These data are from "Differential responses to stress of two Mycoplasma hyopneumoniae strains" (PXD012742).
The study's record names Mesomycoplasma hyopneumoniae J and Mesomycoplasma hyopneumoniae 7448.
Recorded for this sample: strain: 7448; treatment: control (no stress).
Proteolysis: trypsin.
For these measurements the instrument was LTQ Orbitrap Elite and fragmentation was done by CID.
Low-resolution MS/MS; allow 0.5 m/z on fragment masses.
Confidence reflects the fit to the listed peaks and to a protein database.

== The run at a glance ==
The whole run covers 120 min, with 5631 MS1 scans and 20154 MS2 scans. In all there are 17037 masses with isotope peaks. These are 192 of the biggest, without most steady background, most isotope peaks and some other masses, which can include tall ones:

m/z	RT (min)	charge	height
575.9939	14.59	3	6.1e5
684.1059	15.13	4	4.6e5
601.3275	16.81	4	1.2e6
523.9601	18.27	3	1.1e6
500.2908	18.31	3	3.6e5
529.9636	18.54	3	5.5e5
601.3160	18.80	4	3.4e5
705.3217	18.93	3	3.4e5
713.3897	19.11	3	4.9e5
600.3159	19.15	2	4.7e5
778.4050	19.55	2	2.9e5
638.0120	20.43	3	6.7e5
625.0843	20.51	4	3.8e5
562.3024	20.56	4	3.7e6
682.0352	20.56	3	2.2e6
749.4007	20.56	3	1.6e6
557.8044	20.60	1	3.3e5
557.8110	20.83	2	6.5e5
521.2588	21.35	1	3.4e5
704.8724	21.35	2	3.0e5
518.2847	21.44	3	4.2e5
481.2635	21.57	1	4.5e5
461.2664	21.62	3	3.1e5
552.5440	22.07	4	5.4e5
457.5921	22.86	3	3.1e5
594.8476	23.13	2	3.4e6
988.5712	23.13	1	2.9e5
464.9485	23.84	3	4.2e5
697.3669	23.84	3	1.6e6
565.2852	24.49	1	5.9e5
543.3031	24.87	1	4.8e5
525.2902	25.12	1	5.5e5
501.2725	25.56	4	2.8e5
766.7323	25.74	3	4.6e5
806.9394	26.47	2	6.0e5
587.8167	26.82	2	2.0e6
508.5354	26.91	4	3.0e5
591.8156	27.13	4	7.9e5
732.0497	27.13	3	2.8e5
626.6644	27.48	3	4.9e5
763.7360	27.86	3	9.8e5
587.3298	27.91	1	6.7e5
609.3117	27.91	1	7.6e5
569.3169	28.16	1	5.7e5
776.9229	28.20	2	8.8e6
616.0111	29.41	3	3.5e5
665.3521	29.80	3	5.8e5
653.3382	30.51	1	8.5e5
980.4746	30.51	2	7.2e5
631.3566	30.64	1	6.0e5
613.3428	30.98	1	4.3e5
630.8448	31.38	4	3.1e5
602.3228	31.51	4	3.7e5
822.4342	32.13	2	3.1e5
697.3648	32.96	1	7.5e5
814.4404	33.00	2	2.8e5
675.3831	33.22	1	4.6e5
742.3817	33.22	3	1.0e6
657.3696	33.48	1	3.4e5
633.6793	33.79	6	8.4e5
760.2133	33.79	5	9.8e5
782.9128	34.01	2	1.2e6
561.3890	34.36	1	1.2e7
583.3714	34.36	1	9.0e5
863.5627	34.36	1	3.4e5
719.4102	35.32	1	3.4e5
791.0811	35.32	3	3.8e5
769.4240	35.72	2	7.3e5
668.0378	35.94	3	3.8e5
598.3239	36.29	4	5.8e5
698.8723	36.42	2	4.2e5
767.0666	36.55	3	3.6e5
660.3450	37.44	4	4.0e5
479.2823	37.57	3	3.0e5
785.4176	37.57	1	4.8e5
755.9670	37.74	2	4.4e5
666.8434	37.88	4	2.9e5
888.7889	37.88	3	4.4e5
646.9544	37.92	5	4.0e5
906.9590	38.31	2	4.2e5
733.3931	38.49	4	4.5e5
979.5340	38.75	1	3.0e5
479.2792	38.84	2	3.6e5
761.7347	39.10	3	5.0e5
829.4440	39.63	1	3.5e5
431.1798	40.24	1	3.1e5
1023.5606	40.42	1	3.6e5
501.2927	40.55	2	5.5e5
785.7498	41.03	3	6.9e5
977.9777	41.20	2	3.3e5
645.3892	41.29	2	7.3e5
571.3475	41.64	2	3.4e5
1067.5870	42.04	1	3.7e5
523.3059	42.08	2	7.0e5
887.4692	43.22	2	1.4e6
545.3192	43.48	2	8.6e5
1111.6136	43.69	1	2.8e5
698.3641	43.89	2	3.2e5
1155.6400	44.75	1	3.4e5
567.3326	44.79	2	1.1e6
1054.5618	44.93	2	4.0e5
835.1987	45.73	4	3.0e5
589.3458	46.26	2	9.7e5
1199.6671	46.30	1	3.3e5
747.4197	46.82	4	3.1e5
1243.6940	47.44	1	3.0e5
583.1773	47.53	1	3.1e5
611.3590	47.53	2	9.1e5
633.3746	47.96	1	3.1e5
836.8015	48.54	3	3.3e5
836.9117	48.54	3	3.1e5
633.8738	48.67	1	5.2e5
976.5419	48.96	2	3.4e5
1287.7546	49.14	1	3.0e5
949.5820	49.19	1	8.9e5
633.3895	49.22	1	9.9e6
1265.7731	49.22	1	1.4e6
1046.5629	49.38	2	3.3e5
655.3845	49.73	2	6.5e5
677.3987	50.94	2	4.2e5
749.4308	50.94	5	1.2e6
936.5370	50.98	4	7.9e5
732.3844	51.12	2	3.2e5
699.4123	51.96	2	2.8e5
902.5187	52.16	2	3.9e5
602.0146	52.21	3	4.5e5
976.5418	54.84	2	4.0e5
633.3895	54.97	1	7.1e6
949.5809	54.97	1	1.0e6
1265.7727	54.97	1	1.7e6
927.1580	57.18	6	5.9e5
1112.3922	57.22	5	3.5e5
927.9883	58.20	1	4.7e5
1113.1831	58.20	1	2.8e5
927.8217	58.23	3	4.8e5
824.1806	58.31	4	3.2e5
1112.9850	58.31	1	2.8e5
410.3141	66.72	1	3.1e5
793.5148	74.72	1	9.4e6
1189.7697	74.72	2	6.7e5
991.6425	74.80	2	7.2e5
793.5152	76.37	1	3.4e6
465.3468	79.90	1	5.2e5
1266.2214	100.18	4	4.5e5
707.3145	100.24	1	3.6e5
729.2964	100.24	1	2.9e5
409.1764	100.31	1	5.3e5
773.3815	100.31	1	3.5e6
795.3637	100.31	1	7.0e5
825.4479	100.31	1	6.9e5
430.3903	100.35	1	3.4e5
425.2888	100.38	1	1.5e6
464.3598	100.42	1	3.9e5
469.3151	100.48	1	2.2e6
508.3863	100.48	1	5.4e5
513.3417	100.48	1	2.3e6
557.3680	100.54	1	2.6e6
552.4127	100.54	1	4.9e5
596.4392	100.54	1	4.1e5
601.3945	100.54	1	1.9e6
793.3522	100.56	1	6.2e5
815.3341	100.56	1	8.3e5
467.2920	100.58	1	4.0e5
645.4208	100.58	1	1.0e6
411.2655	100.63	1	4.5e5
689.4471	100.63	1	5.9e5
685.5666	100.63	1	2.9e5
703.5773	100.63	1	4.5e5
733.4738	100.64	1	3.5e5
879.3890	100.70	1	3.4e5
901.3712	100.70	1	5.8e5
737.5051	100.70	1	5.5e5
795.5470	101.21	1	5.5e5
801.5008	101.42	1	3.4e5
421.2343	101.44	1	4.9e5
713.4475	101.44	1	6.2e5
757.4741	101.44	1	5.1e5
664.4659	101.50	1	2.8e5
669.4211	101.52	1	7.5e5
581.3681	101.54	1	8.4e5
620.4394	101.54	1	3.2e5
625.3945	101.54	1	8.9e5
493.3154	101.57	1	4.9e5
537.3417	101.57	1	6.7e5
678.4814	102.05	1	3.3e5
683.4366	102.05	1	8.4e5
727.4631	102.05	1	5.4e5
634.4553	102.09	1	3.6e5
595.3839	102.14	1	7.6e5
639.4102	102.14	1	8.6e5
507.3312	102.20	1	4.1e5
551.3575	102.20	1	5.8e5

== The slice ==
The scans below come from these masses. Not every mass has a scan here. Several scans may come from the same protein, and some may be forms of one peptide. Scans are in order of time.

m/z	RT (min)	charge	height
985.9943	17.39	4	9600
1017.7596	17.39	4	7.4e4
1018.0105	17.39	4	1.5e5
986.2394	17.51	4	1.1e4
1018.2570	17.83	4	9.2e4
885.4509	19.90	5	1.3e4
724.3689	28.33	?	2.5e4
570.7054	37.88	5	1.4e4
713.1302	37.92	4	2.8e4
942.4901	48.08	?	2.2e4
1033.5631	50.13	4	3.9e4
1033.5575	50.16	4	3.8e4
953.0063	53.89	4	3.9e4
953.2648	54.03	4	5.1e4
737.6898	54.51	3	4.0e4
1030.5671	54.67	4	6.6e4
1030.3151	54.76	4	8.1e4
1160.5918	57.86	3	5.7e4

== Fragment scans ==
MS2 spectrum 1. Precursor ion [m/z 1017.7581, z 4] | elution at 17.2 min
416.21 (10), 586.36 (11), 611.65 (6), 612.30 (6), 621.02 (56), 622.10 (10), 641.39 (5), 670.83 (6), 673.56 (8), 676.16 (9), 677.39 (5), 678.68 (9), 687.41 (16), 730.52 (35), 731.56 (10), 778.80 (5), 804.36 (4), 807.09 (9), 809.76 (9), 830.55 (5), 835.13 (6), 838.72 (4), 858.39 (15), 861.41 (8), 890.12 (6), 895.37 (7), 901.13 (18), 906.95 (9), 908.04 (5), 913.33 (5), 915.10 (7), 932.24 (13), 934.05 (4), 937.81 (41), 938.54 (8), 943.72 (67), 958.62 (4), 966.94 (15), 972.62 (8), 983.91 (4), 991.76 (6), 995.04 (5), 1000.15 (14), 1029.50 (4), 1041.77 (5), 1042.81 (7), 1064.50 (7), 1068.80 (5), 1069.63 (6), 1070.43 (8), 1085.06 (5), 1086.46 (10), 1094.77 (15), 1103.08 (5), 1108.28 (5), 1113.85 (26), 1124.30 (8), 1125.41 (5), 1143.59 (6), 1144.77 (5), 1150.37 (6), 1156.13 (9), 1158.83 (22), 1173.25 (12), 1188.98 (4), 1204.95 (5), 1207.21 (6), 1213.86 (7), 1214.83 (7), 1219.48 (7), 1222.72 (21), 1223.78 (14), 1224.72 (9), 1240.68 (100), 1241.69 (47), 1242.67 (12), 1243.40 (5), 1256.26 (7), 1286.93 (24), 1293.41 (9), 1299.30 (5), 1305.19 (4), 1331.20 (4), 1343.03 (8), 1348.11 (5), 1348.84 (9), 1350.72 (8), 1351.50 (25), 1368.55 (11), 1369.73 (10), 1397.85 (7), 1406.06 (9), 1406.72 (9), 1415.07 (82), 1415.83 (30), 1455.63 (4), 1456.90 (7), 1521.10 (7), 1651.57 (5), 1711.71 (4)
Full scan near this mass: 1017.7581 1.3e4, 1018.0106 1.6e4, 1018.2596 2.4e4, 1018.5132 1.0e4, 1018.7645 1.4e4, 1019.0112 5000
Plausible peptides:
1. NIDKYLNNKGNVSSQQQQQQQQQQPGGGNQGSGLIQR [99%]
Annotation: 416.21 y3; 586.36 y5; 621.02 y13²⁺; 673.56 y6; 687.41 b12²⁺ or b18³⁺; 730.52 y7; 731.56 y7 iso1; 858.39 y8; 861.41 b7; 901.13 b23³⁺; 943.72 b24³⁺; 966.94 b17²⁺; 972.62 y9; 1029.50 y10; 1086.46 y11 or b9-NH3; 1094.77 b19²⁺; 1113.85 b30³⁺; 1158.83 b20²⁺; 1222.72 b21²⁺ or y13-H2O; 1240.68 y13; 1241.69 y13 iso1; 1286.93 b22²⁺; 1348.11 y25²⁺; 1368.55 y14; 1369.73 y14 iso1; 1397.85 y26²⁺; 1415.07 b24²⁺

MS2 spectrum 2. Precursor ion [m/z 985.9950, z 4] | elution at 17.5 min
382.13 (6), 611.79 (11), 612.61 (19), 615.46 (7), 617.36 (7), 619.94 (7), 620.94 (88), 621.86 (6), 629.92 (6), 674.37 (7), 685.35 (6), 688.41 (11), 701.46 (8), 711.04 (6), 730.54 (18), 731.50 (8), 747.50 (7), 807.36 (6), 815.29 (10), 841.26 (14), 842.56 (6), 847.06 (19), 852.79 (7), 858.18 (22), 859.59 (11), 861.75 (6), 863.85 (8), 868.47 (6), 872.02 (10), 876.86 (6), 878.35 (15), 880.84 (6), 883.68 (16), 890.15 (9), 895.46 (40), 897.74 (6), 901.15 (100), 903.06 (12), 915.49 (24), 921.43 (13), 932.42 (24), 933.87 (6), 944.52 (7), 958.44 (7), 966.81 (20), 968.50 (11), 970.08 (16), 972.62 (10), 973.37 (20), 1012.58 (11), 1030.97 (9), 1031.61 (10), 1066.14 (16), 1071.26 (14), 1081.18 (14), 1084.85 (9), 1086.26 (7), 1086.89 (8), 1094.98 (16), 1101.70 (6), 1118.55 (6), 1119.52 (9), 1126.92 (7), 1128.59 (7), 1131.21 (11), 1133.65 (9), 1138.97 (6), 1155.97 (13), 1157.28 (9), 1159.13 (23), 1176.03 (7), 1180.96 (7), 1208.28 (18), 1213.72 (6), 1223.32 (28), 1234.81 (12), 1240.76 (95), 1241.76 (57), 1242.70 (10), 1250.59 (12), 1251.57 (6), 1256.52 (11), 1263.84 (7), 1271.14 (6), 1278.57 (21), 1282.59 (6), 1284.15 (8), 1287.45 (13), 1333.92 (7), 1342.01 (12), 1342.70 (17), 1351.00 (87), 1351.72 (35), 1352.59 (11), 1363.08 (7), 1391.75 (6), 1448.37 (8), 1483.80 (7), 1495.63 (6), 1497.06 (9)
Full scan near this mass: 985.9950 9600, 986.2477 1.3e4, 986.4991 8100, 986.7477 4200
Plausible peptides:
1. NIDKYLNNKGN[+0.9840]VSSQQQQQQQQQPGGGNQGSGLIQR [40%]
2. NIDKYLNNKGNVSSQQ[+0.9840]QQQQQQQPGGGNQGSGLIQR [15%]
3. NIDKYLNN[+0.9840]KGNVSSQQQQQQQQQPGGGNQGSGLIQR [15%]
4. NIDKYLN[+0.9840]NKGNVSSQQQQQQQQQPGGGNQGSGLIQR [10%]
The doubt is over which residue is modified.
Annotation (best match): 617.36 b5-NH3; 620.94 y13²⁺; 730.54 y7; 747.50 b6; 901.15 b23³⁺; 903.06 b16²⁺; 972.62 y9; 1012.58 y10-NH3; 1030.97 b18²⁺; 1094.98 b19²⁺; 1119.52 b31³⁺; 1159.13 b20²⁺; 1223.32 b21²⁺; 1240.76 y13; 1241.76 y13 iso1; 1256.52 b35³⁺; 1284.15 y24²⁺; 1287.45 b22²⁺; 1333.92 y25²⁺; 1351.00 b23²⁺; 1483.80 y28²⁺; 1497.06 y15

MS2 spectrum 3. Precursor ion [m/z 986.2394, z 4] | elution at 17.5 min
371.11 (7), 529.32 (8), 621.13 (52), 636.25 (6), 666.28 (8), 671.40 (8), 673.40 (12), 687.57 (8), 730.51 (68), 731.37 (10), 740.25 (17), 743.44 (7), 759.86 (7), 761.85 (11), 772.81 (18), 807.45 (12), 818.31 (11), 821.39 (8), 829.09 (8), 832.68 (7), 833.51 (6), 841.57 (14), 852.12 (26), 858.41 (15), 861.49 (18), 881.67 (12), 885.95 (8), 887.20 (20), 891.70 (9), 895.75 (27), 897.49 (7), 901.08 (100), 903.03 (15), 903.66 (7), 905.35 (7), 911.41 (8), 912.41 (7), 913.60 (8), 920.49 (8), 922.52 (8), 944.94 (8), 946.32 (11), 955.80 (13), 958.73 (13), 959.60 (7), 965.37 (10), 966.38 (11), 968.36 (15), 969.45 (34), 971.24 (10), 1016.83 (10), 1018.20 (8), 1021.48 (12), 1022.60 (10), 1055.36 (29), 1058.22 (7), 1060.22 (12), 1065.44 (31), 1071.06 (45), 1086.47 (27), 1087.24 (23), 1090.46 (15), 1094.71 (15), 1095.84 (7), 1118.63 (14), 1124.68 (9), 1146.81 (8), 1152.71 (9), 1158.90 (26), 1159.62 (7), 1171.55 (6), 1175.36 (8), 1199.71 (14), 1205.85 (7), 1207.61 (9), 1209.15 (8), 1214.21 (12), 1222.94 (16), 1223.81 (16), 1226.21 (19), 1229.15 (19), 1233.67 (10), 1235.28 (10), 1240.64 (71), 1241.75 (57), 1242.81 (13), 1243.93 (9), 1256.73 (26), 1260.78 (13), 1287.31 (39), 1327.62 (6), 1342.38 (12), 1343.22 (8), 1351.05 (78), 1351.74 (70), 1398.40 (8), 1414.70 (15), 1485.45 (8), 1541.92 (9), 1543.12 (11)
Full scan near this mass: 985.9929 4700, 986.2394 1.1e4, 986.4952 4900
Plausible peptides:
1. NIDKYLNNKGNVSSQ[+0.9840]QQQQQQQQPGGGNQGSGLIQR as its M+1 isotope [40%]
2. NIDKYLNNKGNVSSQQQQQQQQ[+0.9840]QPGGGNQGSGLIQR as its M+1 isotope [10%]
3. NIDKYLNNKGN[+0.9840]VSSQQQQQQQQ[+0.9840]QPGGGNQGSGLIQR [5%]
4. NIDKYLNN[+0.9840]KGNVSSQQQQQQQQ[+0.9840]QPGGGNQGSGLIQR [5%]
Annotation (best match): 529.32 y4; 621.13 y13²⁺; 673.40 y6; 687.57 b12²⁺; 730.51 y7; 731.37 y7 iso1; 841.57 y8-NH3; 858.41 y8; 861.49 b7; 901.08 b23³⁺; 903.03 b16²⁺; 1065.44 y30³⁺ or b29-H2O³⁺; 1090.46 b30³⁺; 1240.64 y13; 1241.75 y13 iso1; 1256.73 b11-H2O or b35³⁺; 1287.31 b22²⁺; 1342.38 b23-H2O²⁺; 1351.05 b23²⁺; 1485.45 b27²⁺

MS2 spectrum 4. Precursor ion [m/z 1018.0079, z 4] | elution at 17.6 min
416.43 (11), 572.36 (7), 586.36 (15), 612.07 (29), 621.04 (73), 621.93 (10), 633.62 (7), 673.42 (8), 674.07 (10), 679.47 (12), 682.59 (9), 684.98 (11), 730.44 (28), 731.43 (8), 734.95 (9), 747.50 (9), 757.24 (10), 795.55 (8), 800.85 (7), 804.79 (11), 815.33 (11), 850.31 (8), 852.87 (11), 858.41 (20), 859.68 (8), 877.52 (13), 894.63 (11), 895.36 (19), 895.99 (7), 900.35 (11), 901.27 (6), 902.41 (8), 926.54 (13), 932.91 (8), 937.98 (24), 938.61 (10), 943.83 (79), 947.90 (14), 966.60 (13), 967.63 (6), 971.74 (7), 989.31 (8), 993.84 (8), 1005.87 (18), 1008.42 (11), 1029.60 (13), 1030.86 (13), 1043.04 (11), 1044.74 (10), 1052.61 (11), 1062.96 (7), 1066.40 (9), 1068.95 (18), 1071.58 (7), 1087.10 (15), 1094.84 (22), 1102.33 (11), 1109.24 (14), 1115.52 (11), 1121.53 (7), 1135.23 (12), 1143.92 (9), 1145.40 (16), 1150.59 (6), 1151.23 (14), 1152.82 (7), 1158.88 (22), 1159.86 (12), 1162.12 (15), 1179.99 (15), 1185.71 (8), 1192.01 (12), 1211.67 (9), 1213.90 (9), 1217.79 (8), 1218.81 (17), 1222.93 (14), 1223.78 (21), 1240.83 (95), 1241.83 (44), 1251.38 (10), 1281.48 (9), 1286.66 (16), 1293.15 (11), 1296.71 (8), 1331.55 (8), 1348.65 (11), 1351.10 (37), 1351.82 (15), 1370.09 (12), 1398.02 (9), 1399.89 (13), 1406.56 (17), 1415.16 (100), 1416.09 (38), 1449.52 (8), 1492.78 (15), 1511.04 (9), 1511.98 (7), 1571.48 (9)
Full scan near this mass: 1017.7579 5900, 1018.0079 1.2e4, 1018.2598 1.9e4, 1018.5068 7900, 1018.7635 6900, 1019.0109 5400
Plausible peptides:
1. NIDKYLNNKGNVSSQQQQQQQQQ[+0.9840]QPGGGNQGSGLIQR [15%]
2. NIDKYLNNKGNVSSQQQ[+0.9840]QQQQQQQPGGGNQGSGLIQR [10%]
3. NIDKYLNNKGNVSSQQQQQQQ[+0.9840]QQQPGGGNQGSGLIQR [10%]
4. NIDKYLNNKGNVSSQQQQ[+0.9840]QQQQQQPGGGNQGSGLIQR [10%]
The doubt is over which residue is modified.
Annotation (best match): 416.43 y3; 572.36 y12²⁺; 586.36 y5; 621.04 y13²⁺; 673.42 y6; 684.98 y14²⁺; 730.44 y7; 731.43 y7 iso1; 747.50 b6; 858.41 y8; 902.41 b16²⁺; 943.83 b24³⁺; 966.60 b17²⁺; 1005.87 y19²⁺; 1029.60 y10; 1030.86 b18²⁺; 1094.84 b19²⁺; 1158.88 b20²⁺; 1222.93 b21²⁺; 1240.83 y13; 1241.83 y13 iso1; 1286.66 b22²⁺; 1348.65 y25²⁺; 1351.10 b23²⁺; 1415.16 b24²⁺

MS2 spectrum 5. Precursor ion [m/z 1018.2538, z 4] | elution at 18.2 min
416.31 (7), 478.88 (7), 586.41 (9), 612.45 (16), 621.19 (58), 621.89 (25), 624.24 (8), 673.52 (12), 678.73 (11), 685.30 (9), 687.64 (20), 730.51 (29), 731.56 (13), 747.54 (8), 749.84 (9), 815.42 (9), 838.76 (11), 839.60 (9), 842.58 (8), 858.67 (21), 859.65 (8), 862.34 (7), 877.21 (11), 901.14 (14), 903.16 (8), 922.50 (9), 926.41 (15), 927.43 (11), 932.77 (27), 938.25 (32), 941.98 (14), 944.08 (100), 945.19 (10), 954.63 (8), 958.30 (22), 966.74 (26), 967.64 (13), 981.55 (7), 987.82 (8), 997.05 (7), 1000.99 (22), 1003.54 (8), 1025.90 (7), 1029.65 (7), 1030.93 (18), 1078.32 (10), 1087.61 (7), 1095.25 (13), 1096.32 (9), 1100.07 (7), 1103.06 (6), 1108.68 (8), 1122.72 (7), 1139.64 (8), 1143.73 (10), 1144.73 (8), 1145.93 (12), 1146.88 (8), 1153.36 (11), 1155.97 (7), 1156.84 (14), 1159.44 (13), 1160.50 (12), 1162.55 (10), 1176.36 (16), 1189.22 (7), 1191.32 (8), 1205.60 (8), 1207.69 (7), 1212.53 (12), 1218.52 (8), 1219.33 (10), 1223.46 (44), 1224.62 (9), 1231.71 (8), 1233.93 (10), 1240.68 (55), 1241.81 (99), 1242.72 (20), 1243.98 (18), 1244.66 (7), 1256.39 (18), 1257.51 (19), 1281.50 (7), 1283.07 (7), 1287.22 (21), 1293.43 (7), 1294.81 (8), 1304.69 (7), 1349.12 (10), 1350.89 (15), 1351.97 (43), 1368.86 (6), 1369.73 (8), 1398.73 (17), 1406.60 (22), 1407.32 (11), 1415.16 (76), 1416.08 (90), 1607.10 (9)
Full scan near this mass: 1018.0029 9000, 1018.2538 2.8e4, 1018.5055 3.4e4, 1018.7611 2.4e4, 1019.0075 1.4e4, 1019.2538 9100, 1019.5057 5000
Plausible peptides:
1. NIDKYLN[+0.9840]NKGNVSSQQQQQQ[+0.9840]QQQQPGGGNQGSGLIQR [20%]
2. NIDKYLNNKGNVSSQQQQQQ[+0.9840]QQQQPGGGN[+0.9840]QGSGLIQR [10%]
3. NIDKYLN[+0.9840]NKGNVSSQQQQQQQ[+0.9840]QQQPGGGNQGSGLIQR [10%]
4. NIDKYLNNKGNVSSQQQQQQ[+0.9840]QQQQPGGGNQ[+0.9840]GSGLIQR [5%]
The doubt is over which residue is modified.
Annotation (best match): 416.31 y3; 586.41 y5; 621.19 y13²⁺; 673.52 y6; 730.51 y7; 747.54 b6; 858.67 y8; 859.65 y8 iso1; 862.34 b7; 877.21 y17²⁺; 903.16 b16²⁺; 954.63 y9-H2O; 1029.65 y10; 1030.93 b18²⁺; 1087.61 b9-NH3; 1095.25 b19²⁺; 1143.73 y12; 1162.55 b32³⁺; 1219.33 b34³⁺; 1223.46 b21²⁺; 1240.68 y13; 1349.12 y25²⁺; 1351.97 b23²⁺; 1368.86 y14; 1416.08 b24²⁺; 1607.10 b29²⁺

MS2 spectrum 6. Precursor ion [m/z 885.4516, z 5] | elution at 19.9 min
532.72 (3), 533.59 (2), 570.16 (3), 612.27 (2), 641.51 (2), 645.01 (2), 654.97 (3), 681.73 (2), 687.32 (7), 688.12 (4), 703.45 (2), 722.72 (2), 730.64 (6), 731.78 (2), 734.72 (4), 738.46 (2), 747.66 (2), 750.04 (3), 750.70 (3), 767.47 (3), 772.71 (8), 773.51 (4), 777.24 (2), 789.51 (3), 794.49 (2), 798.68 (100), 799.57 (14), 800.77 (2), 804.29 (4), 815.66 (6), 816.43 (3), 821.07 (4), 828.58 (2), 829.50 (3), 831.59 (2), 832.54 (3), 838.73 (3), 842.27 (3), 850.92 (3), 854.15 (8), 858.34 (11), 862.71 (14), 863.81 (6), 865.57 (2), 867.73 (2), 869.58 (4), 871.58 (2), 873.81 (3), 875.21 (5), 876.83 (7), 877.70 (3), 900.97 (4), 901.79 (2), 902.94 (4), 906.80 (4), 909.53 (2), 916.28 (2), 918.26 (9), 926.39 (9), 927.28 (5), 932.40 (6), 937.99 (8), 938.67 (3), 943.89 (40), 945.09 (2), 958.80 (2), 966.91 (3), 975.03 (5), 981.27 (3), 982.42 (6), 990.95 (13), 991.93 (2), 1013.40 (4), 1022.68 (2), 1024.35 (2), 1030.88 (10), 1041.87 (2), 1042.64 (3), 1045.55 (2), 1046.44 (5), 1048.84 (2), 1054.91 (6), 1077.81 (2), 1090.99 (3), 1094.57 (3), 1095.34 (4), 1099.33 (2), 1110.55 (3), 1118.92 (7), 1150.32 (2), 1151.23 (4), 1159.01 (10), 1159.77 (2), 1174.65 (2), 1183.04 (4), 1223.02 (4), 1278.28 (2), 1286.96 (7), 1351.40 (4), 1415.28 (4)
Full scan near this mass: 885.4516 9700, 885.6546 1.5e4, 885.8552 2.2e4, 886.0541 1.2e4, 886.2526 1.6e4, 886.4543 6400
Against scan 1, the neutral mass is about 355.22 Da heavier. Shared peaks include scan 1's b20²⁺ and b24³⁺. Moved by the same mass, divided by the ion's charge: scan 1's y13²⁺ to 798.68 (y16²⁺ here).
Plausible peptides:
1. NIDKYLNNKGNVSSQQQQQQQQQQPGGGNQGSGLIQRLNK [90%]
Annotation: 772.71 b20³⁺; 798.68 y16²⁺; 858.34 b22³⁺; 862.71 y17²⁺; 926.39 y18²⁺; 943.89 b24³⁺; 990.95 y19²⁺; 1030.88 b18²⁺; 1159.01 b20²⁺

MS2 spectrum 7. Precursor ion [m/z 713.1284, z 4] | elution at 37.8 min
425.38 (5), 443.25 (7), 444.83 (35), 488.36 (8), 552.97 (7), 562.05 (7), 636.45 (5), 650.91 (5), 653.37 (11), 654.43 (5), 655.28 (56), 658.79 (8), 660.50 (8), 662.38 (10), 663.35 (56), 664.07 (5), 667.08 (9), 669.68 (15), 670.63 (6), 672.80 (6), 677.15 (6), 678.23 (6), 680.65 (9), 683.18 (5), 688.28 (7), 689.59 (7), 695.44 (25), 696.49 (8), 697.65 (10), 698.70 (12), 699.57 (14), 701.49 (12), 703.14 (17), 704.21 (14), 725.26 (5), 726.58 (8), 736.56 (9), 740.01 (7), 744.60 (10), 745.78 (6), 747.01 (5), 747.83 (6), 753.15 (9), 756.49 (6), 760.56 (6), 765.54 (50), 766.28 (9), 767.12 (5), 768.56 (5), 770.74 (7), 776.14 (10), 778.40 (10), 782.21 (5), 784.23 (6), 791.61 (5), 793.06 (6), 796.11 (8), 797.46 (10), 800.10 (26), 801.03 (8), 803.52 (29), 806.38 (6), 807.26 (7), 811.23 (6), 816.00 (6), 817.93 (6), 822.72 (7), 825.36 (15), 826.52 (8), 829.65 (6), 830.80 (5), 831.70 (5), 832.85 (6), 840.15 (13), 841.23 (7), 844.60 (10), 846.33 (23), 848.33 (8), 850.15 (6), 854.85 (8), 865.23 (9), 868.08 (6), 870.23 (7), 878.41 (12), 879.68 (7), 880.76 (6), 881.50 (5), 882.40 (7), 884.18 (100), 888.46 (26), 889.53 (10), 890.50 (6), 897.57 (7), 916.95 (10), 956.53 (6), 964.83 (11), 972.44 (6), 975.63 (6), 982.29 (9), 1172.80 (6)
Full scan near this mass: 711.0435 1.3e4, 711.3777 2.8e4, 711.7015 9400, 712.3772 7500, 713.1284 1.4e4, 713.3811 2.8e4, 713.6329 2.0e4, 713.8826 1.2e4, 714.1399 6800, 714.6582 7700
Plausible peptides:
1. TVLEIPKKYQVVISEFSPEDDKER [99%]
Annotation: 443.25 b4; 444.83 y7²⁺; 488.36 y8²⁺; 653.37 b6; 654.43 b6 iso1; 662.38 y5; 726.58 y12²⁺; 765.54 y19³⁺; 776.14 y13²⁺; 800.10 b14²⁺; 825.36 y14²⁺; 846.33 y21³⁺; 884.18 y22³⁺; 888.46 y7; 916.95 y23³⁺

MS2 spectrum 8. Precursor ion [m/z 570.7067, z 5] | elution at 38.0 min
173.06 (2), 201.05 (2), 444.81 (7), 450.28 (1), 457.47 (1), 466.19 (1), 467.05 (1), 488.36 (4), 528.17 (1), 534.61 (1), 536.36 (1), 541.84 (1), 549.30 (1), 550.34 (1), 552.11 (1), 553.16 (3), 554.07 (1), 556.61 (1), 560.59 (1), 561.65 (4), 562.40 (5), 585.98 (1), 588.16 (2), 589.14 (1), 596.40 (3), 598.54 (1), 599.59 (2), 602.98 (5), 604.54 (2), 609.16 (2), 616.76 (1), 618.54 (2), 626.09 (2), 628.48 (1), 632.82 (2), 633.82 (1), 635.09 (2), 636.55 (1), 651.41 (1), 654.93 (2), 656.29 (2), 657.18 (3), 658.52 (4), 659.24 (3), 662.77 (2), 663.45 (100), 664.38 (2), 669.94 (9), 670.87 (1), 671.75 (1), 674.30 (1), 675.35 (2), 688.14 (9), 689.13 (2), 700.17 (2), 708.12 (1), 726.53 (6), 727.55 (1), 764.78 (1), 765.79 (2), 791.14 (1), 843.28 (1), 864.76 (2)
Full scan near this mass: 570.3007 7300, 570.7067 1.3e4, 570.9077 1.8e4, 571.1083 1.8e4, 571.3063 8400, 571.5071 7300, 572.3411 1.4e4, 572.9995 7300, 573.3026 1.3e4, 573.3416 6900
Same neutral mass as scan 7, in a different charge state and at about the same time. Recurring here: scan 7's y7²⁺, y8²⁺ and y12²⁺.
Plausible peptides:
1. TVLEIPKKYQVVISEFSPEDDKER [99%]
Annotation: 444.81 y7²⁺; 488.36 y8²⁺; 669.94 y11²⁺; 700.17 b12²⁺; 726.53 y12²⁺; 864.76 b15²⁺

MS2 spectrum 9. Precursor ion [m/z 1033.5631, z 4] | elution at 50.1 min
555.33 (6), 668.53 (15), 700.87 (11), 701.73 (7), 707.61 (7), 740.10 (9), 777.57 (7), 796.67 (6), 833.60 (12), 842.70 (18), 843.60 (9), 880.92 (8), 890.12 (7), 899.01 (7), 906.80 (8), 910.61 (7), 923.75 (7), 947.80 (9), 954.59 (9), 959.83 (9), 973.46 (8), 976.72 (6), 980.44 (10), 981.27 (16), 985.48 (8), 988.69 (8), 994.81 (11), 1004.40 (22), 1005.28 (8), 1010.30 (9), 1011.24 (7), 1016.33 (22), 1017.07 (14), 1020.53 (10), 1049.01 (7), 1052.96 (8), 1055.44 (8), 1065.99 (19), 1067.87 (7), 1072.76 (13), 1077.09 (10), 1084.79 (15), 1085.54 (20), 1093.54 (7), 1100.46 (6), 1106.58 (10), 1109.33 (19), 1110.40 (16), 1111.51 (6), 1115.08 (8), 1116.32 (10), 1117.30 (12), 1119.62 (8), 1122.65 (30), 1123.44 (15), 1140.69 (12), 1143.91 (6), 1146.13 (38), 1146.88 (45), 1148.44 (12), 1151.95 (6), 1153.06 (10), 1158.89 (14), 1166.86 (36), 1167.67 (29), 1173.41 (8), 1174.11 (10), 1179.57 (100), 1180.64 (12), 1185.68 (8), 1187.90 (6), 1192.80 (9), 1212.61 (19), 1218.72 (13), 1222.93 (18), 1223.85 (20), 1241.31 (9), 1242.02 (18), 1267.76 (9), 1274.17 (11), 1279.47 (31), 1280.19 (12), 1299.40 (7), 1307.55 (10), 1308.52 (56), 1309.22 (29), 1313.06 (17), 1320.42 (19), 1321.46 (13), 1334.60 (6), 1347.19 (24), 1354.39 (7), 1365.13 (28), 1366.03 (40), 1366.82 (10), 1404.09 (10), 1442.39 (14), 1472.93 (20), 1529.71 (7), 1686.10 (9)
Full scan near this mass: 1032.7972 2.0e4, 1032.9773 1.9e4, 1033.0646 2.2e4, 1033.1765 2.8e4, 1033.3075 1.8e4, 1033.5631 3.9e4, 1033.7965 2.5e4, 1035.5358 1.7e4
Plausible peptides:
1. YRGVNPTQGVISQLGLIDSVAFKPSIAN[+0.9840]FTSDYQSVKK as its M+2 isotope [80%]
2. YRGVNPTQGVISQLGLIDSVAFKPSIANFTSDYQSVKK as its M+3 isotope [5%]
Either deamidation, or the instrument picked a heavier isotope.
Annotation (best match): 700.87 b13²⁺; 842.70 b16²⁺; 899.01 b17²⁺; 910.61 y25³⁺; 954.59 y8; 973.46 b9; 981.27 y17²⁺; 1085.54 b21²⁺; 1148.44 y32³⁺; 1158.89 b22²⁺; 1166.86 y21²⁺; 1185.68 b11; 1222.93 b23²⁺; 1223.85 y22²⁺ or b34³⁺; 1280.19 y23²⁺; 1308.52 y24²⁺; 1365.13 y25²⁺; 1472.93 y27²⁺

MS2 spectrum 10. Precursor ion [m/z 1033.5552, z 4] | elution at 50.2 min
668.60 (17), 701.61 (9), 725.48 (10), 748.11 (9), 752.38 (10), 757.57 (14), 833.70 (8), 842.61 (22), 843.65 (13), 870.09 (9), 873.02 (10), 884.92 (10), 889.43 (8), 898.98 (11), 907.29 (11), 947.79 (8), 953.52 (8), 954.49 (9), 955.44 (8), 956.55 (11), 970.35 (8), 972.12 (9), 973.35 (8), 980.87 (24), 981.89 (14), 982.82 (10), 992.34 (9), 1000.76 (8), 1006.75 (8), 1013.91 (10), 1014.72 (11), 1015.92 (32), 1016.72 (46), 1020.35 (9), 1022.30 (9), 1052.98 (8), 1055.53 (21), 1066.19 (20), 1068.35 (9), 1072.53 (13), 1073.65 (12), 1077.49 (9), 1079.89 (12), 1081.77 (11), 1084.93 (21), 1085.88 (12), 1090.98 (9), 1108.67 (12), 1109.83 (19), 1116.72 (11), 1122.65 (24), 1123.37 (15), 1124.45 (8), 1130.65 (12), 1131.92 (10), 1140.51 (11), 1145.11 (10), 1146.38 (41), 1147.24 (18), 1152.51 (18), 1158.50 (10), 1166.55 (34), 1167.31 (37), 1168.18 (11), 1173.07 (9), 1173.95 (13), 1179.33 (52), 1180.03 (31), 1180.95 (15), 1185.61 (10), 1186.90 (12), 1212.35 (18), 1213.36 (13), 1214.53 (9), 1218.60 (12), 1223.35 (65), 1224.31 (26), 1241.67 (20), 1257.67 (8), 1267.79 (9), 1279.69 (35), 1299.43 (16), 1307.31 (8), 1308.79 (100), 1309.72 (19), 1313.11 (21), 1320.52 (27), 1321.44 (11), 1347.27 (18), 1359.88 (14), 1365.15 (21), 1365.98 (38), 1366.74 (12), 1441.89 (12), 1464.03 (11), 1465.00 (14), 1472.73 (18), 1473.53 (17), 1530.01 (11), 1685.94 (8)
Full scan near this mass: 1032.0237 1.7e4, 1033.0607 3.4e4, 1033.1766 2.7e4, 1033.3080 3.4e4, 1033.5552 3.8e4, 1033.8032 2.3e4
Plausible peptides:
1. YRGVNPTQGVISQLGLIDSVAFKPSIAN[+0.9840]FTSDYQSVKK as its M+2 isotope [85%]
Annotation: 752.38 y6; 757.57 b14²⁺; 842.61 b16²⁺; 954.49 y8; 956.55 b18²⁺ or b9-NH3; 1016.72 y18²⁺; 1055.53 y9; 1072.53 b10; 1109.83 y20²⁺; 1167.31 y21²⁺; 1185.61 b11; 1308.79 y24²⁺; 1365.15 y25²⁺; 1472.73 y27²⁺; 1685.94 y15

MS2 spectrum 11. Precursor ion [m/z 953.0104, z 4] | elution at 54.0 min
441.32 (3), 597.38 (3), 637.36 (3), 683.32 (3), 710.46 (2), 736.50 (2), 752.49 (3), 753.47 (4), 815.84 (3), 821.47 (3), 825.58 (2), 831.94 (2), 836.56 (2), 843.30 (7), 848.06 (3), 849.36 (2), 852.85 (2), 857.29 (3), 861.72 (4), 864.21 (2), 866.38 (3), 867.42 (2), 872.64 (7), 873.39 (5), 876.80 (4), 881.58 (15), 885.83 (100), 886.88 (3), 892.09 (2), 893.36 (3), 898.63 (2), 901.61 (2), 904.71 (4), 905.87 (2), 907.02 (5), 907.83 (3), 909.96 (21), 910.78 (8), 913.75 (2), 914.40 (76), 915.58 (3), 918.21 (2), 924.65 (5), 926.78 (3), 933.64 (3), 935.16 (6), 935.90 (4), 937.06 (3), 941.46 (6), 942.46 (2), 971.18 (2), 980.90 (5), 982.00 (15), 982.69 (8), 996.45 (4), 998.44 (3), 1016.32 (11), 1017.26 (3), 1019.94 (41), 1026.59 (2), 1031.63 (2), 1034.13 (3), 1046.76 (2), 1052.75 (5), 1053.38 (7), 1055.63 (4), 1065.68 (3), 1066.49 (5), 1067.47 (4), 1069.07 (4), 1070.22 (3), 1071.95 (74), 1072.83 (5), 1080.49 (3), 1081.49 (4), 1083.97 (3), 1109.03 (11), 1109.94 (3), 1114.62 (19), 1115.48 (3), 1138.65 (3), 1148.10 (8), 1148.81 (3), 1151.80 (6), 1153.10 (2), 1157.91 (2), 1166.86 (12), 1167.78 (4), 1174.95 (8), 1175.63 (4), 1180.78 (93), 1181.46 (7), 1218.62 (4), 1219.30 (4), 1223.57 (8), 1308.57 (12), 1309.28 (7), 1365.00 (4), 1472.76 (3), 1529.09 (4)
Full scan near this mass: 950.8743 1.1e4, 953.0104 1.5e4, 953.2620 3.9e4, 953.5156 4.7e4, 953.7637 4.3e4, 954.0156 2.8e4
Plausible peptides:
1. GVNPTQGVISQLGLIDSVAFKPSIANFTSDYQSVKK [99%]
Annotation: 597.38 b6; 752.49 y6; 753.47 b8; 866.38 b9; 982.00 y27³⁺; 1016.32 y18²⁺; 1019.94 y28³⁺; 1055.63 y9; 1071.95 y30³⁺; 1081.49 b11; 1109.03 y20²⁺; 1114.62 y31³⁺; 1148.10 y32³⁺; 1166.86 y21²⁺; 1180.78 y33³⁺; 1308.57 y24²⁺

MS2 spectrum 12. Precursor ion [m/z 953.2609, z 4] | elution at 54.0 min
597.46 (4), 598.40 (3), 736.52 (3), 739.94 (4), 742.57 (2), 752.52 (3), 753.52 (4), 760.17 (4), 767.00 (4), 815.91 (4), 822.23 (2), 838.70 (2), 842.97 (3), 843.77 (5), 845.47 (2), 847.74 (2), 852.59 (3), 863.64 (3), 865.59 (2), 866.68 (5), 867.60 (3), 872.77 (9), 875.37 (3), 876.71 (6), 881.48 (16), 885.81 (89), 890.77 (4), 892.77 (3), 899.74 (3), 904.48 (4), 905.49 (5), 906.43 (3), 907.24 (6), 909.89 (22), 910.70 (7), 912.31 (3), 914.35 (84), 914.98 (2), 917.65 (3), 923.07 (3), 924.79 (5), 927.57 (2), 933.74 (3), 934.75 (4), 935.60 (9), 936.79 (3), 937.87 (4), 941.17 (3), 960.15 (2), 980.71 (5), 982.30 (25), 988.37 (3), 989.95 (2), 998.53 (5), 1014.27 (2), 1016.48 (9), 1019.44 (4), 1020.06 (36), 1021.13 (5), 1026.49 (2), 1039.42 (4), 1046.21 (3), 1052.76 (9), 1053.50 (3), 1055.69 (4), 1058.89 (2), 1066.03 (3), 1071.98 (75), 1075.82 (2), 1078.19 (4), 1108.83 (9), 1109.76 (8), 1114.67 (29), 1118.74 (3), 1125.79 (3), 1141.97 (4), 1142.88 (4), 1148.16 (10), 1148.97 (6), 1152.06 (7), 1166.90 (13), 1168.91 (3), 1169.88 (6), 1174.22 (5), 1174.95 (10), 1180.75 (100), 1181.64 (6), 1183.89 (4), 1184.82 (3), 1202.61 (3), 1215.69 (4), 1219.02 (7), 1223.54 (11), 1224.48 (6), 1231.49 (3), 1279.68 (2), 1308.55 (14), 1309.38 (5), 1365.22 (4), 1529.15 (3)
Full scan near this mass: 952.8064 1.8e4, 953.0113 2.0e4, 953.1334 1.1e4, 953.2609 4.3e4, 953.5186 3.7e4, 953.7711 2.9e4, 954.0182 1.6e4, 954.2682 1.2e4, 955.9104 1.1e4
Plausible peptides:
1. GVNPTQGVISQLGLIDSVAFKPSIAN[+0.9840]FTSDYQSVKK [45%]
2. GVNPTQGVISQ[+0.9840]LGLIDSVAFKPSIANFTSDYQSVKK [25%]
3. GVNPTQGVISQLGLIDSVAFKPSIANFTSDYQSVKK as its M+1 isotope [5%]
Annotation (best match): 752.52 y6; 753.52 b8; 872.77 y24³⁺; 881.48 b18-H2O²⁺ or b18-NH3²⁺; 935.60 b10-H2O; 936.79 b10-H2O iso1; 982.30 y27³⁺; 1016.48 y18²⁺; 1020.06 y28³⁺; 1071.98 y30³⁺; 1114.67 y31³⁺; 1166.90 y21²⁺; 1180.75 y33³⁺; 1202.61 y10; 1223.54 y22²⁺; 1308.55 y24²⁺

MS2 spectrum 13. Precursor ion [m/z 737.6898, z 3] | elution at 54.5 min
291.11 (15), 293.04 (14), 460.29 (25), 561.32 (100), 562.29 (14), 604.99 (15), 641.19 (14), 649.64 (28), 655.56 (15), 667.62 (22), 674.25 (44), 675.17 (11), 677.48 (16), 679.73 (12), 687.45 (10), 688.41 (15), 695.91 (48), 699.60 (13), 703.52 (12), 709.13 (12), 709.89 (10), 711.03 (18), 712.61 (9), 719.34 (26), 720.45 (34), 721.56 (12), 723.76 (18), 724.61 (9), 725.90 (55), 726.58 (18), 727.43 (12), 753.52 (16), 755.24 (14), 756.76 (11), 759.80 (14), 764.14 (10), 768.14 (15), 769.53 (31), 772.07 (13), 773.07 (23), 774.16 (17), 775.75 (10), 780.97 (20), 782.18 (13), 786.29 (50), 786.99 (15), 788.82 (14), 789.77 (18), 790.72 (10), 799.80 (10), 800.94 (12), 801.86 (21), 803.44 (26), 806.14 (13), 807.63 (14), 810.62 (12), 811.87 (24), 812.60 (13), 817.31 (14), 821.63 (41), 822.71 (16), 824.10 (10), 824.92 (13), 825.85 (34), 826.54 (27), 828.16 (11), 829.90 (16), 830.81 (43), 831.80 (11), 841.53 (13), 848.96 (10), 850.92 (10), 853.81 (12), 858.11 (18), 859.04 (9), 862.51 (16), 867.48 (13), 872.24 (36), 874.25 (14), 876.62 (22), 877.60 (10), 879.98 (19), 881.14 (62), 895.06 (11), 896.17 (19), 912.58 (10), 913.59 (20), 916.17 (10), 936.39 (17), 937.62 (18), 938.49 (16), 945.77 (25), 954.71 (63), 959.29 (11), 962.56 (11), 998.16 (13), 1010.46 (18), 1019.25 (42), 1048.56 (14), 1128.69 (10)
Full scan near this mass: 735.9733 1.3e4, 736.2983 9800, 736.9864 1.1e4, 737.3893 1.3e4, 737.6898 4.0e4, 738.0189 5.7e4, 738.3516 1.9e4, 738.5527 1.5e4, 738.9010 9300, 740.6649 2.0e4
Plausible peptides:
1. SSEFTDFVSKFDFLTNNGR [99%]
Annotation: 460.29 y4; 561.32 y5; 562.29 y5 iso1; 674.25 y6; 675.17 y6 iso1; 695.91 b12²⁺; 699.60 y12²⁺; 769.53 b13²⁺; 773.07 y13²⁺; 821.63 y7; 822.71 y7 iso1; 825.85 b14²⁺; 830.81 y14²⁺; 876.62 b15²⁺; 881.14 y15²⁺; 913.59 b8; 936.39 y8; 954.71 y16²⁺; 1019.25 y17²⁺ or b18²⁺; 1128.69 b10

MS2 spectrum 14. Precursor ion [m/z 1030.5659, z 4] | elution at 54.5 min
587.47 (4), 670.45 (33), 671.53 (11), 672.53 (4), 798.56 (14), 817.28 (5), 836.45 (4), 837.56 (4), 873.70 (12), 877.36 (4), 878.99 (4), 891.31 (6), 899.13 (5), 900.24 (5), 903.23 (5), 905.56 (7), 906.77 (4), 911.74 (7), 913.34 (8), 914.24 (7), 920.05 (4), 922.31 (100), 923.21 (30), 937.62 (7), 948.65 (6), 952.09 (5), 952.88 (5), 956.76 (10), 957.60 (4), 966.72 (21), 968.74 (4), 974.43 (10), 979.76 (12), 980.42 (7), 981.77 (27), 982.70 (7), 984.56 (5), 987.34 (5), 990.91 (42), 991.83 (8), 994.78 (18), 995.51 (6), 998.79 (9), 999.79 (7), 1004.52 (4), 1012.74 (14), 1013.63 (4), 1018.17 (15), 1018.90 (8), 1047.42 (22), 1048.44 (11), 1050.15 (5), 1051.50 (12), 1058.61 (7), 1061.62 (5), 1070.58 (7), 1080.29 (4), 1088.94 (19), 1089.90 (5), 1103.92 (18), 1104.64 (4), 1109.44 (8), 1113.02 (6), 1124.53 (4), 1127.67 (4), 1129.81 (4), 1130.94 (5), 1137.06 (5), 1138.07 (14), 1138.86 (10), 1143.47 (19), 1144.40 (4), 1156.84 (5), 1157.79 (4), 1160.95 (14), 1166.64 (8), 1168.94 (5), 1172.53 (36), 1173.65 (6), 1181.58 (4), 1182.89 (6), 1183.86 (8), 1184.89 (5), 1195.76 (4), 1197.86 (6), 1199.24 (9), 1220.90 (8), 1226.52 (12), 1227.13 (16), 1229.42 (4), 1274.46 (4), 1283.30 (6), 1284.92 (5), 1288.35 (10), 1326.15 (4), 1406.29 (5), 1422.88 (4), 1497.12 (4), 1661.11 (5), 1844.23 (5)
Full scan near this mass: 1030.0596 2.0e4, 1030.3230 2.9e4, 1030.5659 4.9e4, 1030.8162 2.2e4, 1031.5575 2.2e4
Plausible peptides:
1. AALGQYSYIVDKN[+0.9840]FNNLIIHPLSN[+0.9840]FSAQSIKPLALTR [30%]
2. AALGQYSYIVDKNFNN[+0.9840]LIIHPLSN[+0.9840]FSAQSIKPLALTR [20%]
3. AALGQYSYIVDKNFN[+0.9840]NLIIHPLSN[+0.9840]FSAQSIKPLALTR [15%]
4. AALGQYSYIVDKN[+0.9840]FNNLIIHPLSNFSAQSIKPLALTR as its M+1 isotope [10%]
Annotation (best match): 670.45 y6; 671.53 y6 iso1; 798.56 y7; 836.45 b8-H2O; 911.74 y8; 922.31 y17²⁺; 990.91 y18²⁺; 998.79 y9 or b27³⁺; 1047.42 y19²⁺; 1103.92 y20²⁺; 1160.95 y21²⁺; 1172.53 y31³⁺; 1181.58 b11; 1197.86 y11; 1227.13 y32³⁺

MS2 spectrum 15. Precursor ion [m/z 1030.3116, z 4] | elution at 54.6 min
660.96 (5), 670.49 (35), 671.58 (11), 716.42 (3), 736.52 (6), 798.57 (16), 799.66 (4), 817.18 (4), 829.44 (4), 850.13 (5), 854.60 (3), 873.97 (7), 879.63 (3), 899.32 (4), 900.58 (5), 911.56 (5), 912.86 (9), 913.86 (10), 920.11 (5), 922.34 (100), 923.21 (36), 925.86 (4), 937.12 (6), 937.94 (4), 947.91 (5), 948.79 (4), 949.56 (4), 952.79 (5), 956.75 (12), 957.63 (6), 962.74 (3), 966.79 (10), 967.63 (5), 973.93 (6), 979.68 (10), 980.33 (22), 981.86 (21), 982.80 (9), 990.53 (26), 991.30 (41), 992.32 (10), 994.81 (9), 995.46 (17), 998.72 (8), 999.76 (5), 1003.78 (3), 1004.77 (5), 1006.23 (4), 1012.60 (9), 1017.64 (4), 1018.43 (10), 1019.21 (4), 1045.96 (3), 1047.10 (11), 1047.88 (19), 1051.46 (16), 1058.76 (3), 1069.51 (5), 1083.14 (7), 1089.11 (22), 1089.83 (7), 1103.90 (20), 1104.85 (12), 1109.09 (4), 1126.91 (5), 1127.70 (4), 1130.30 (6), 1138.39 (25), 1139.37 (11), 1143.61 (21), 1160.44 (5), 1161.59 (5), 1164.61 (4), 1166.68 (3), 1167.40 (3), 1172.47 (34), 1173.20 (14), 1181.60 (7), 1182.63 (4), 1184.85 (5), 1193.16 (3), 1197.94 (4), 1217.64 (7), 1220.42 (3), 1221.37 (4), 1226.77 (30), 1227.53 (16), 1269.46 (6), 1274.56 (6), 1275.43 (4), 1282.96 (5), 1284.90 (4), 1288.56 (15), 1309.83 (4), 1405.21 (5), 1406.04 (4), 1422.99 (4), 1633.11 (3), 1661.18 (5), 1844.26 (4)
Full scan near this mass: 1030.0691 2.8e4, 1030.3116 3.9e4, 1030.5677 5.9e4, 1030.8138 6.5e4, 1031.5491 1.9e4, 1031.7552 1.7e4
Plausible peptides:
1. AALGQYSYIVDKNFNNLIIHPLSN[+0.9840]FSAQSIKPLALTR [35%]
2. AALGQYSYIVDKNFNN[+0.9840]LIIHPLSNFSAQSIKPLALTR [30%]
3. AALGQYSYIVDKNFN[+0.9840]NLIIHPLSNFSAQSIKPLALTR [10%]
4. AALGQYSYIVDKN[+0.9840]FNNLIIHPLSNFSAQSIKPLALTR [10%]
The doubt is over which residue is modified.
Annotation (best match): 670.49 y6; 671.58 y6 iso1; 798.57 y7; 799.66 y7 iso1; 854.60 b8; 911.56 y8; 922.34 y17²⁺; 949.56 b9-H2O; 956.75 b17²⁺; 991.30 y18²⁺; 998.72 y9; 999.76 y9 iso1; 1018.43 y27³⁺; 1047.88 y19²⁺; 1051.46 y28³⁺; 1089.11 y29³⁺; 1103.90 y20²⁺; 1138.39 b20²⁺; 1143.61 y30³⁺; 1172.47 y31³⁺; 1181.60 b11; 1182.63 b11 iso1; 1226.77 y32³⁺; 1284.90 y12; 1288.56 y34³⁺; 1633.11 y29²⁺

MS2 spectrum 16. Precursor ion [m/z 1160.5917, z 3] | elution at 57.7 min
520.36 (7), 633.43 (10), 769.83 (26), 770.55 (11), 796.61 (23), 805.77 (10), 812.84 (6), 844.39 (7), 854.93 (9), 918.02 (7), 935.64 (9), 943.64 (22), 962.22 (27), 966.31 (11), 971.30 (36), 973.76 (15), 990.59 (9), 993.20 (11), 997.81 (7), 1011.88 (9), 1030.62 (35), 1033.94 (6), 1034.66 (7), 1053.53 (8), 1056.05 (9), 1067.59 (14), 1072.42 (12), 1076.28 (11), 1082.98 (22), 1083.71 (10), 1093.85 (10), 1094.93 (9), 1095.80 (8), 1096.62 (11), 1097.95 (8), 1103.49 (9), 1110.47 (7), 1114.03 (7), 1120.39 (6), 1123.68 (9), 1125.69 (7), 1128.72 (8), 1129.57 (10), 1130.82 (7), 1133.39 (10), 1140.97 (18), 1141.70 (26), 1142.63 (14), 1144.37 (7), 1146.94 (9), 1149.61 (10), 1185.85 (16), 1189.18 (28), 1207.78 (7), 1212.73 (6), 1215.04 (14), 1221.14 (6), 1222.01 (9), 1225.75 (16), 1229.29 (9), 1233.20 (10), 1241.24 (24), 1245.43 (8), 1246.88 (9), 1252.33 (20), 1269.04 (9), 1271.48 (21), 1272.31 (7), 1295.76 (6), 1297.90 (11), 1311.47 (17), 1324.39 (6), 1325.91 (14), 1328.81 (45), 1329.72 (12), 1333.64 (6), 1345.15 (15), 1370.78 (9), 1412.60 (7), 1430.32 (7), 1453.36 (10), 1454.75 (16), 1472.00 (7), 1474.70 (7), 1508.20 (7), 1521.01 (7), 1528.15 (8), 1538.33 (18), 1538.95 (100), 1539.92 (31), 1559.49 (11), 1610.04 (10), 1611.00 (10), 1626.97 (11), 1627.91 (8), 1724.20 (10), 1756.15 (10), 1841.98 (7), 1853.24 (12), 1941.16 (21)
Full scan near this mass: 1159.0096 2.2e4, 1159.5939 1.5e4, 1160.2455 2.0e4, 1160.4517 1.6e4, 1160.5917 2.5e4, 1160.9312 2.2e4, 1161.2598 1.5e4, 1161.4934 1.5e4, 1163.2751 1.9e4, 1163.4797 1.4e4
Plausible peptides:
1. SKLEADTIDQLN[+0.9840]QAVKN[+0.9840]APLGLQSFYLDTER [35%]
2. SKLEADTIDQLN[+0.9840]Q[+0.9840]AVKNAPLGLQSFYLDTER [10%]
3. SKLEADTIDQLNQ[+0.9840]AVKNAPLGLQ[+0.9840]SFYLDTER [10%]
4. SKLEADTIDQ[+0.9840]LNQAVKN[+0.9840]APLGLQSFYLDTER [10%]
The doubt is over which residue is modified.
Annotation (best match): 520.36 y4; 633.43 y5; 796.61 y6; 805.77 y14²⁺ or b15-H2O²⁺; 918.02 y16-H2O²⁺; 943.64 y7; 971.30 b18²⁺; 973.76 b9; 1030.62 y8; 1076.28 y19²⁺; 1083.71 b10-H2O; 1141.70 y9-NH3; 1142.63 y9-NH3 iso1; 1225.75 b23²⁺; 1245.43 y22-H2O²⁺; 1328.81 y11; 1472.00 b27-H2O²⁺; 1521.01 y13-H2O; 1538.33 b28²⁺; 1538.95 y13; 1539.92 y13 iso1; 1610.04 y14; 1611.00 y14 iso1; 1756.15 b16; 1853.24 y16

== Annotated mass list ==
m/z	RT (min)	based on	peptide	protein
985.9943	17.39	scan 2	NIDKYLNNKGN[+0.9840]VSSQQQQQQQQQPGGGNQGSGLIQR (only a guess)	a variant or close relative of P216 surface protein (Q4A7M7), if the peptide is right
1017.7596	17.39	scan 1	NIDKYLNNKGNVSSQQQQQQQQQQPGGGNQGSGLIQR	a variant or close relative of P216 surface protein (Q4A7M7)
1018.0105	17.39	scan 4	NIDKYLNNKGNVSSQQQQQQQQQ[+0.9840]QPGGGNQGSGLIQR (only a guess)	a variant or close relative of P216 surface protein (Q4A7M7), if the peptide is right
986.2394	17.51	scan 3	NIDKYLNNKGNVSSQ[+0.9840]QQQQQQQQPGGGNQGSGLIQR as its M+1 isotope (only a guess)	a variant or close relative of P216 surface protein (Q4A7M7), if the peptide is right
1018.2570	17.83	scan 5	NIDKYLN[+0.9840]NKGNVSSQQQQQQ[+0.9840]QQQQPGGGNQGSGLIQR (only a guess)	a variant or close relative of P216 surface protein (Q4A7M7), if the peptide is right
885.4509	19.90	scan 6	NIDKYLNNKGNVSSQQQQQQQQQQPGGGNQGSGLIQRLNK	a variant or close relative of P216 surface protein (Q4A7M7)
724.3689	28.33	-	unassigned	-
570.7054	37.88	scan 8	TVLEIPKKYQVVISEFSPEDDKER	P216 surface protein (Q4A7M7)
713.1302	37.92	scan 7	TVLEIPKKYQVVISEFSPEDDKER	P216 surface protein (Q4A7M7)
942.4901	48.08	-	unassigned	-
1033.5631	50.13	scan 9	YRGVNPTQGVISQLGLIDSVAFKPSIAN[+0.9840]FTSDYQSVKK as its M+2 isotope (uncertain)	P216 surface protein (Q4A7M7)
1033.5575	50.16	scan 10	YRGVNPTQGVISQLGLIDSVAFKPSIAN[+0.9840]FTSDYQSVKK as its M+2 isotope	P216 surface protein (Q4A7M7)
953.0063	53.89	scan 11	GVNPTQGVISQLGLIDSVAFKPSIANFTSDYQSVKK	P216 surface protein (Q4A7M7)
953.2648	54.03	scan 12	GVNPTQGVISQLGLIDSVAFKPSIAN[+0.9840]FTSDYQSVKK (only a guess)	P216 surface protein (Q4A7M7), if the peptide is right
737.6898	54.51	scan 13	SSEFTDFVSKFDFLTNNGR	P216 surface protein (Q4A7M7)
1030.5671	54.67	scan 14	AALGQYSYIVDKN[+0.9840]FNNLIIHPLSN[+0.9840]FSAQSIKPLALTR (only a guess)	P216 surface protein (Q4A7M7), if the peptide is right
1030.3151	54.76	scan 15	AALGQYSYIVDKNFNNLIIHPLSN[+0.9840]FSAQSIKPLALTR (site uncertain)	P216 surface protein (Q4A7M7)
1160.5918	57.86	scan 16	SKLEADTIDQLN[+0.9840]QAVKN[+0.9840]APLGLQSFYLDTER (only a guess)	a variant or close relative of P216 surface protein (Q4A7M7), if the peptide is right

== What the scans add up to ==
- Scans 1, 6, 7, 8, 9, 10, 11, 13 and 15: 7 peptides of P216 surface protein (MHP7448_0496, Q4A7M7) or of its close relatives. Scans 2, 3, 4, 5, 12, 14 and 16 may belong here too.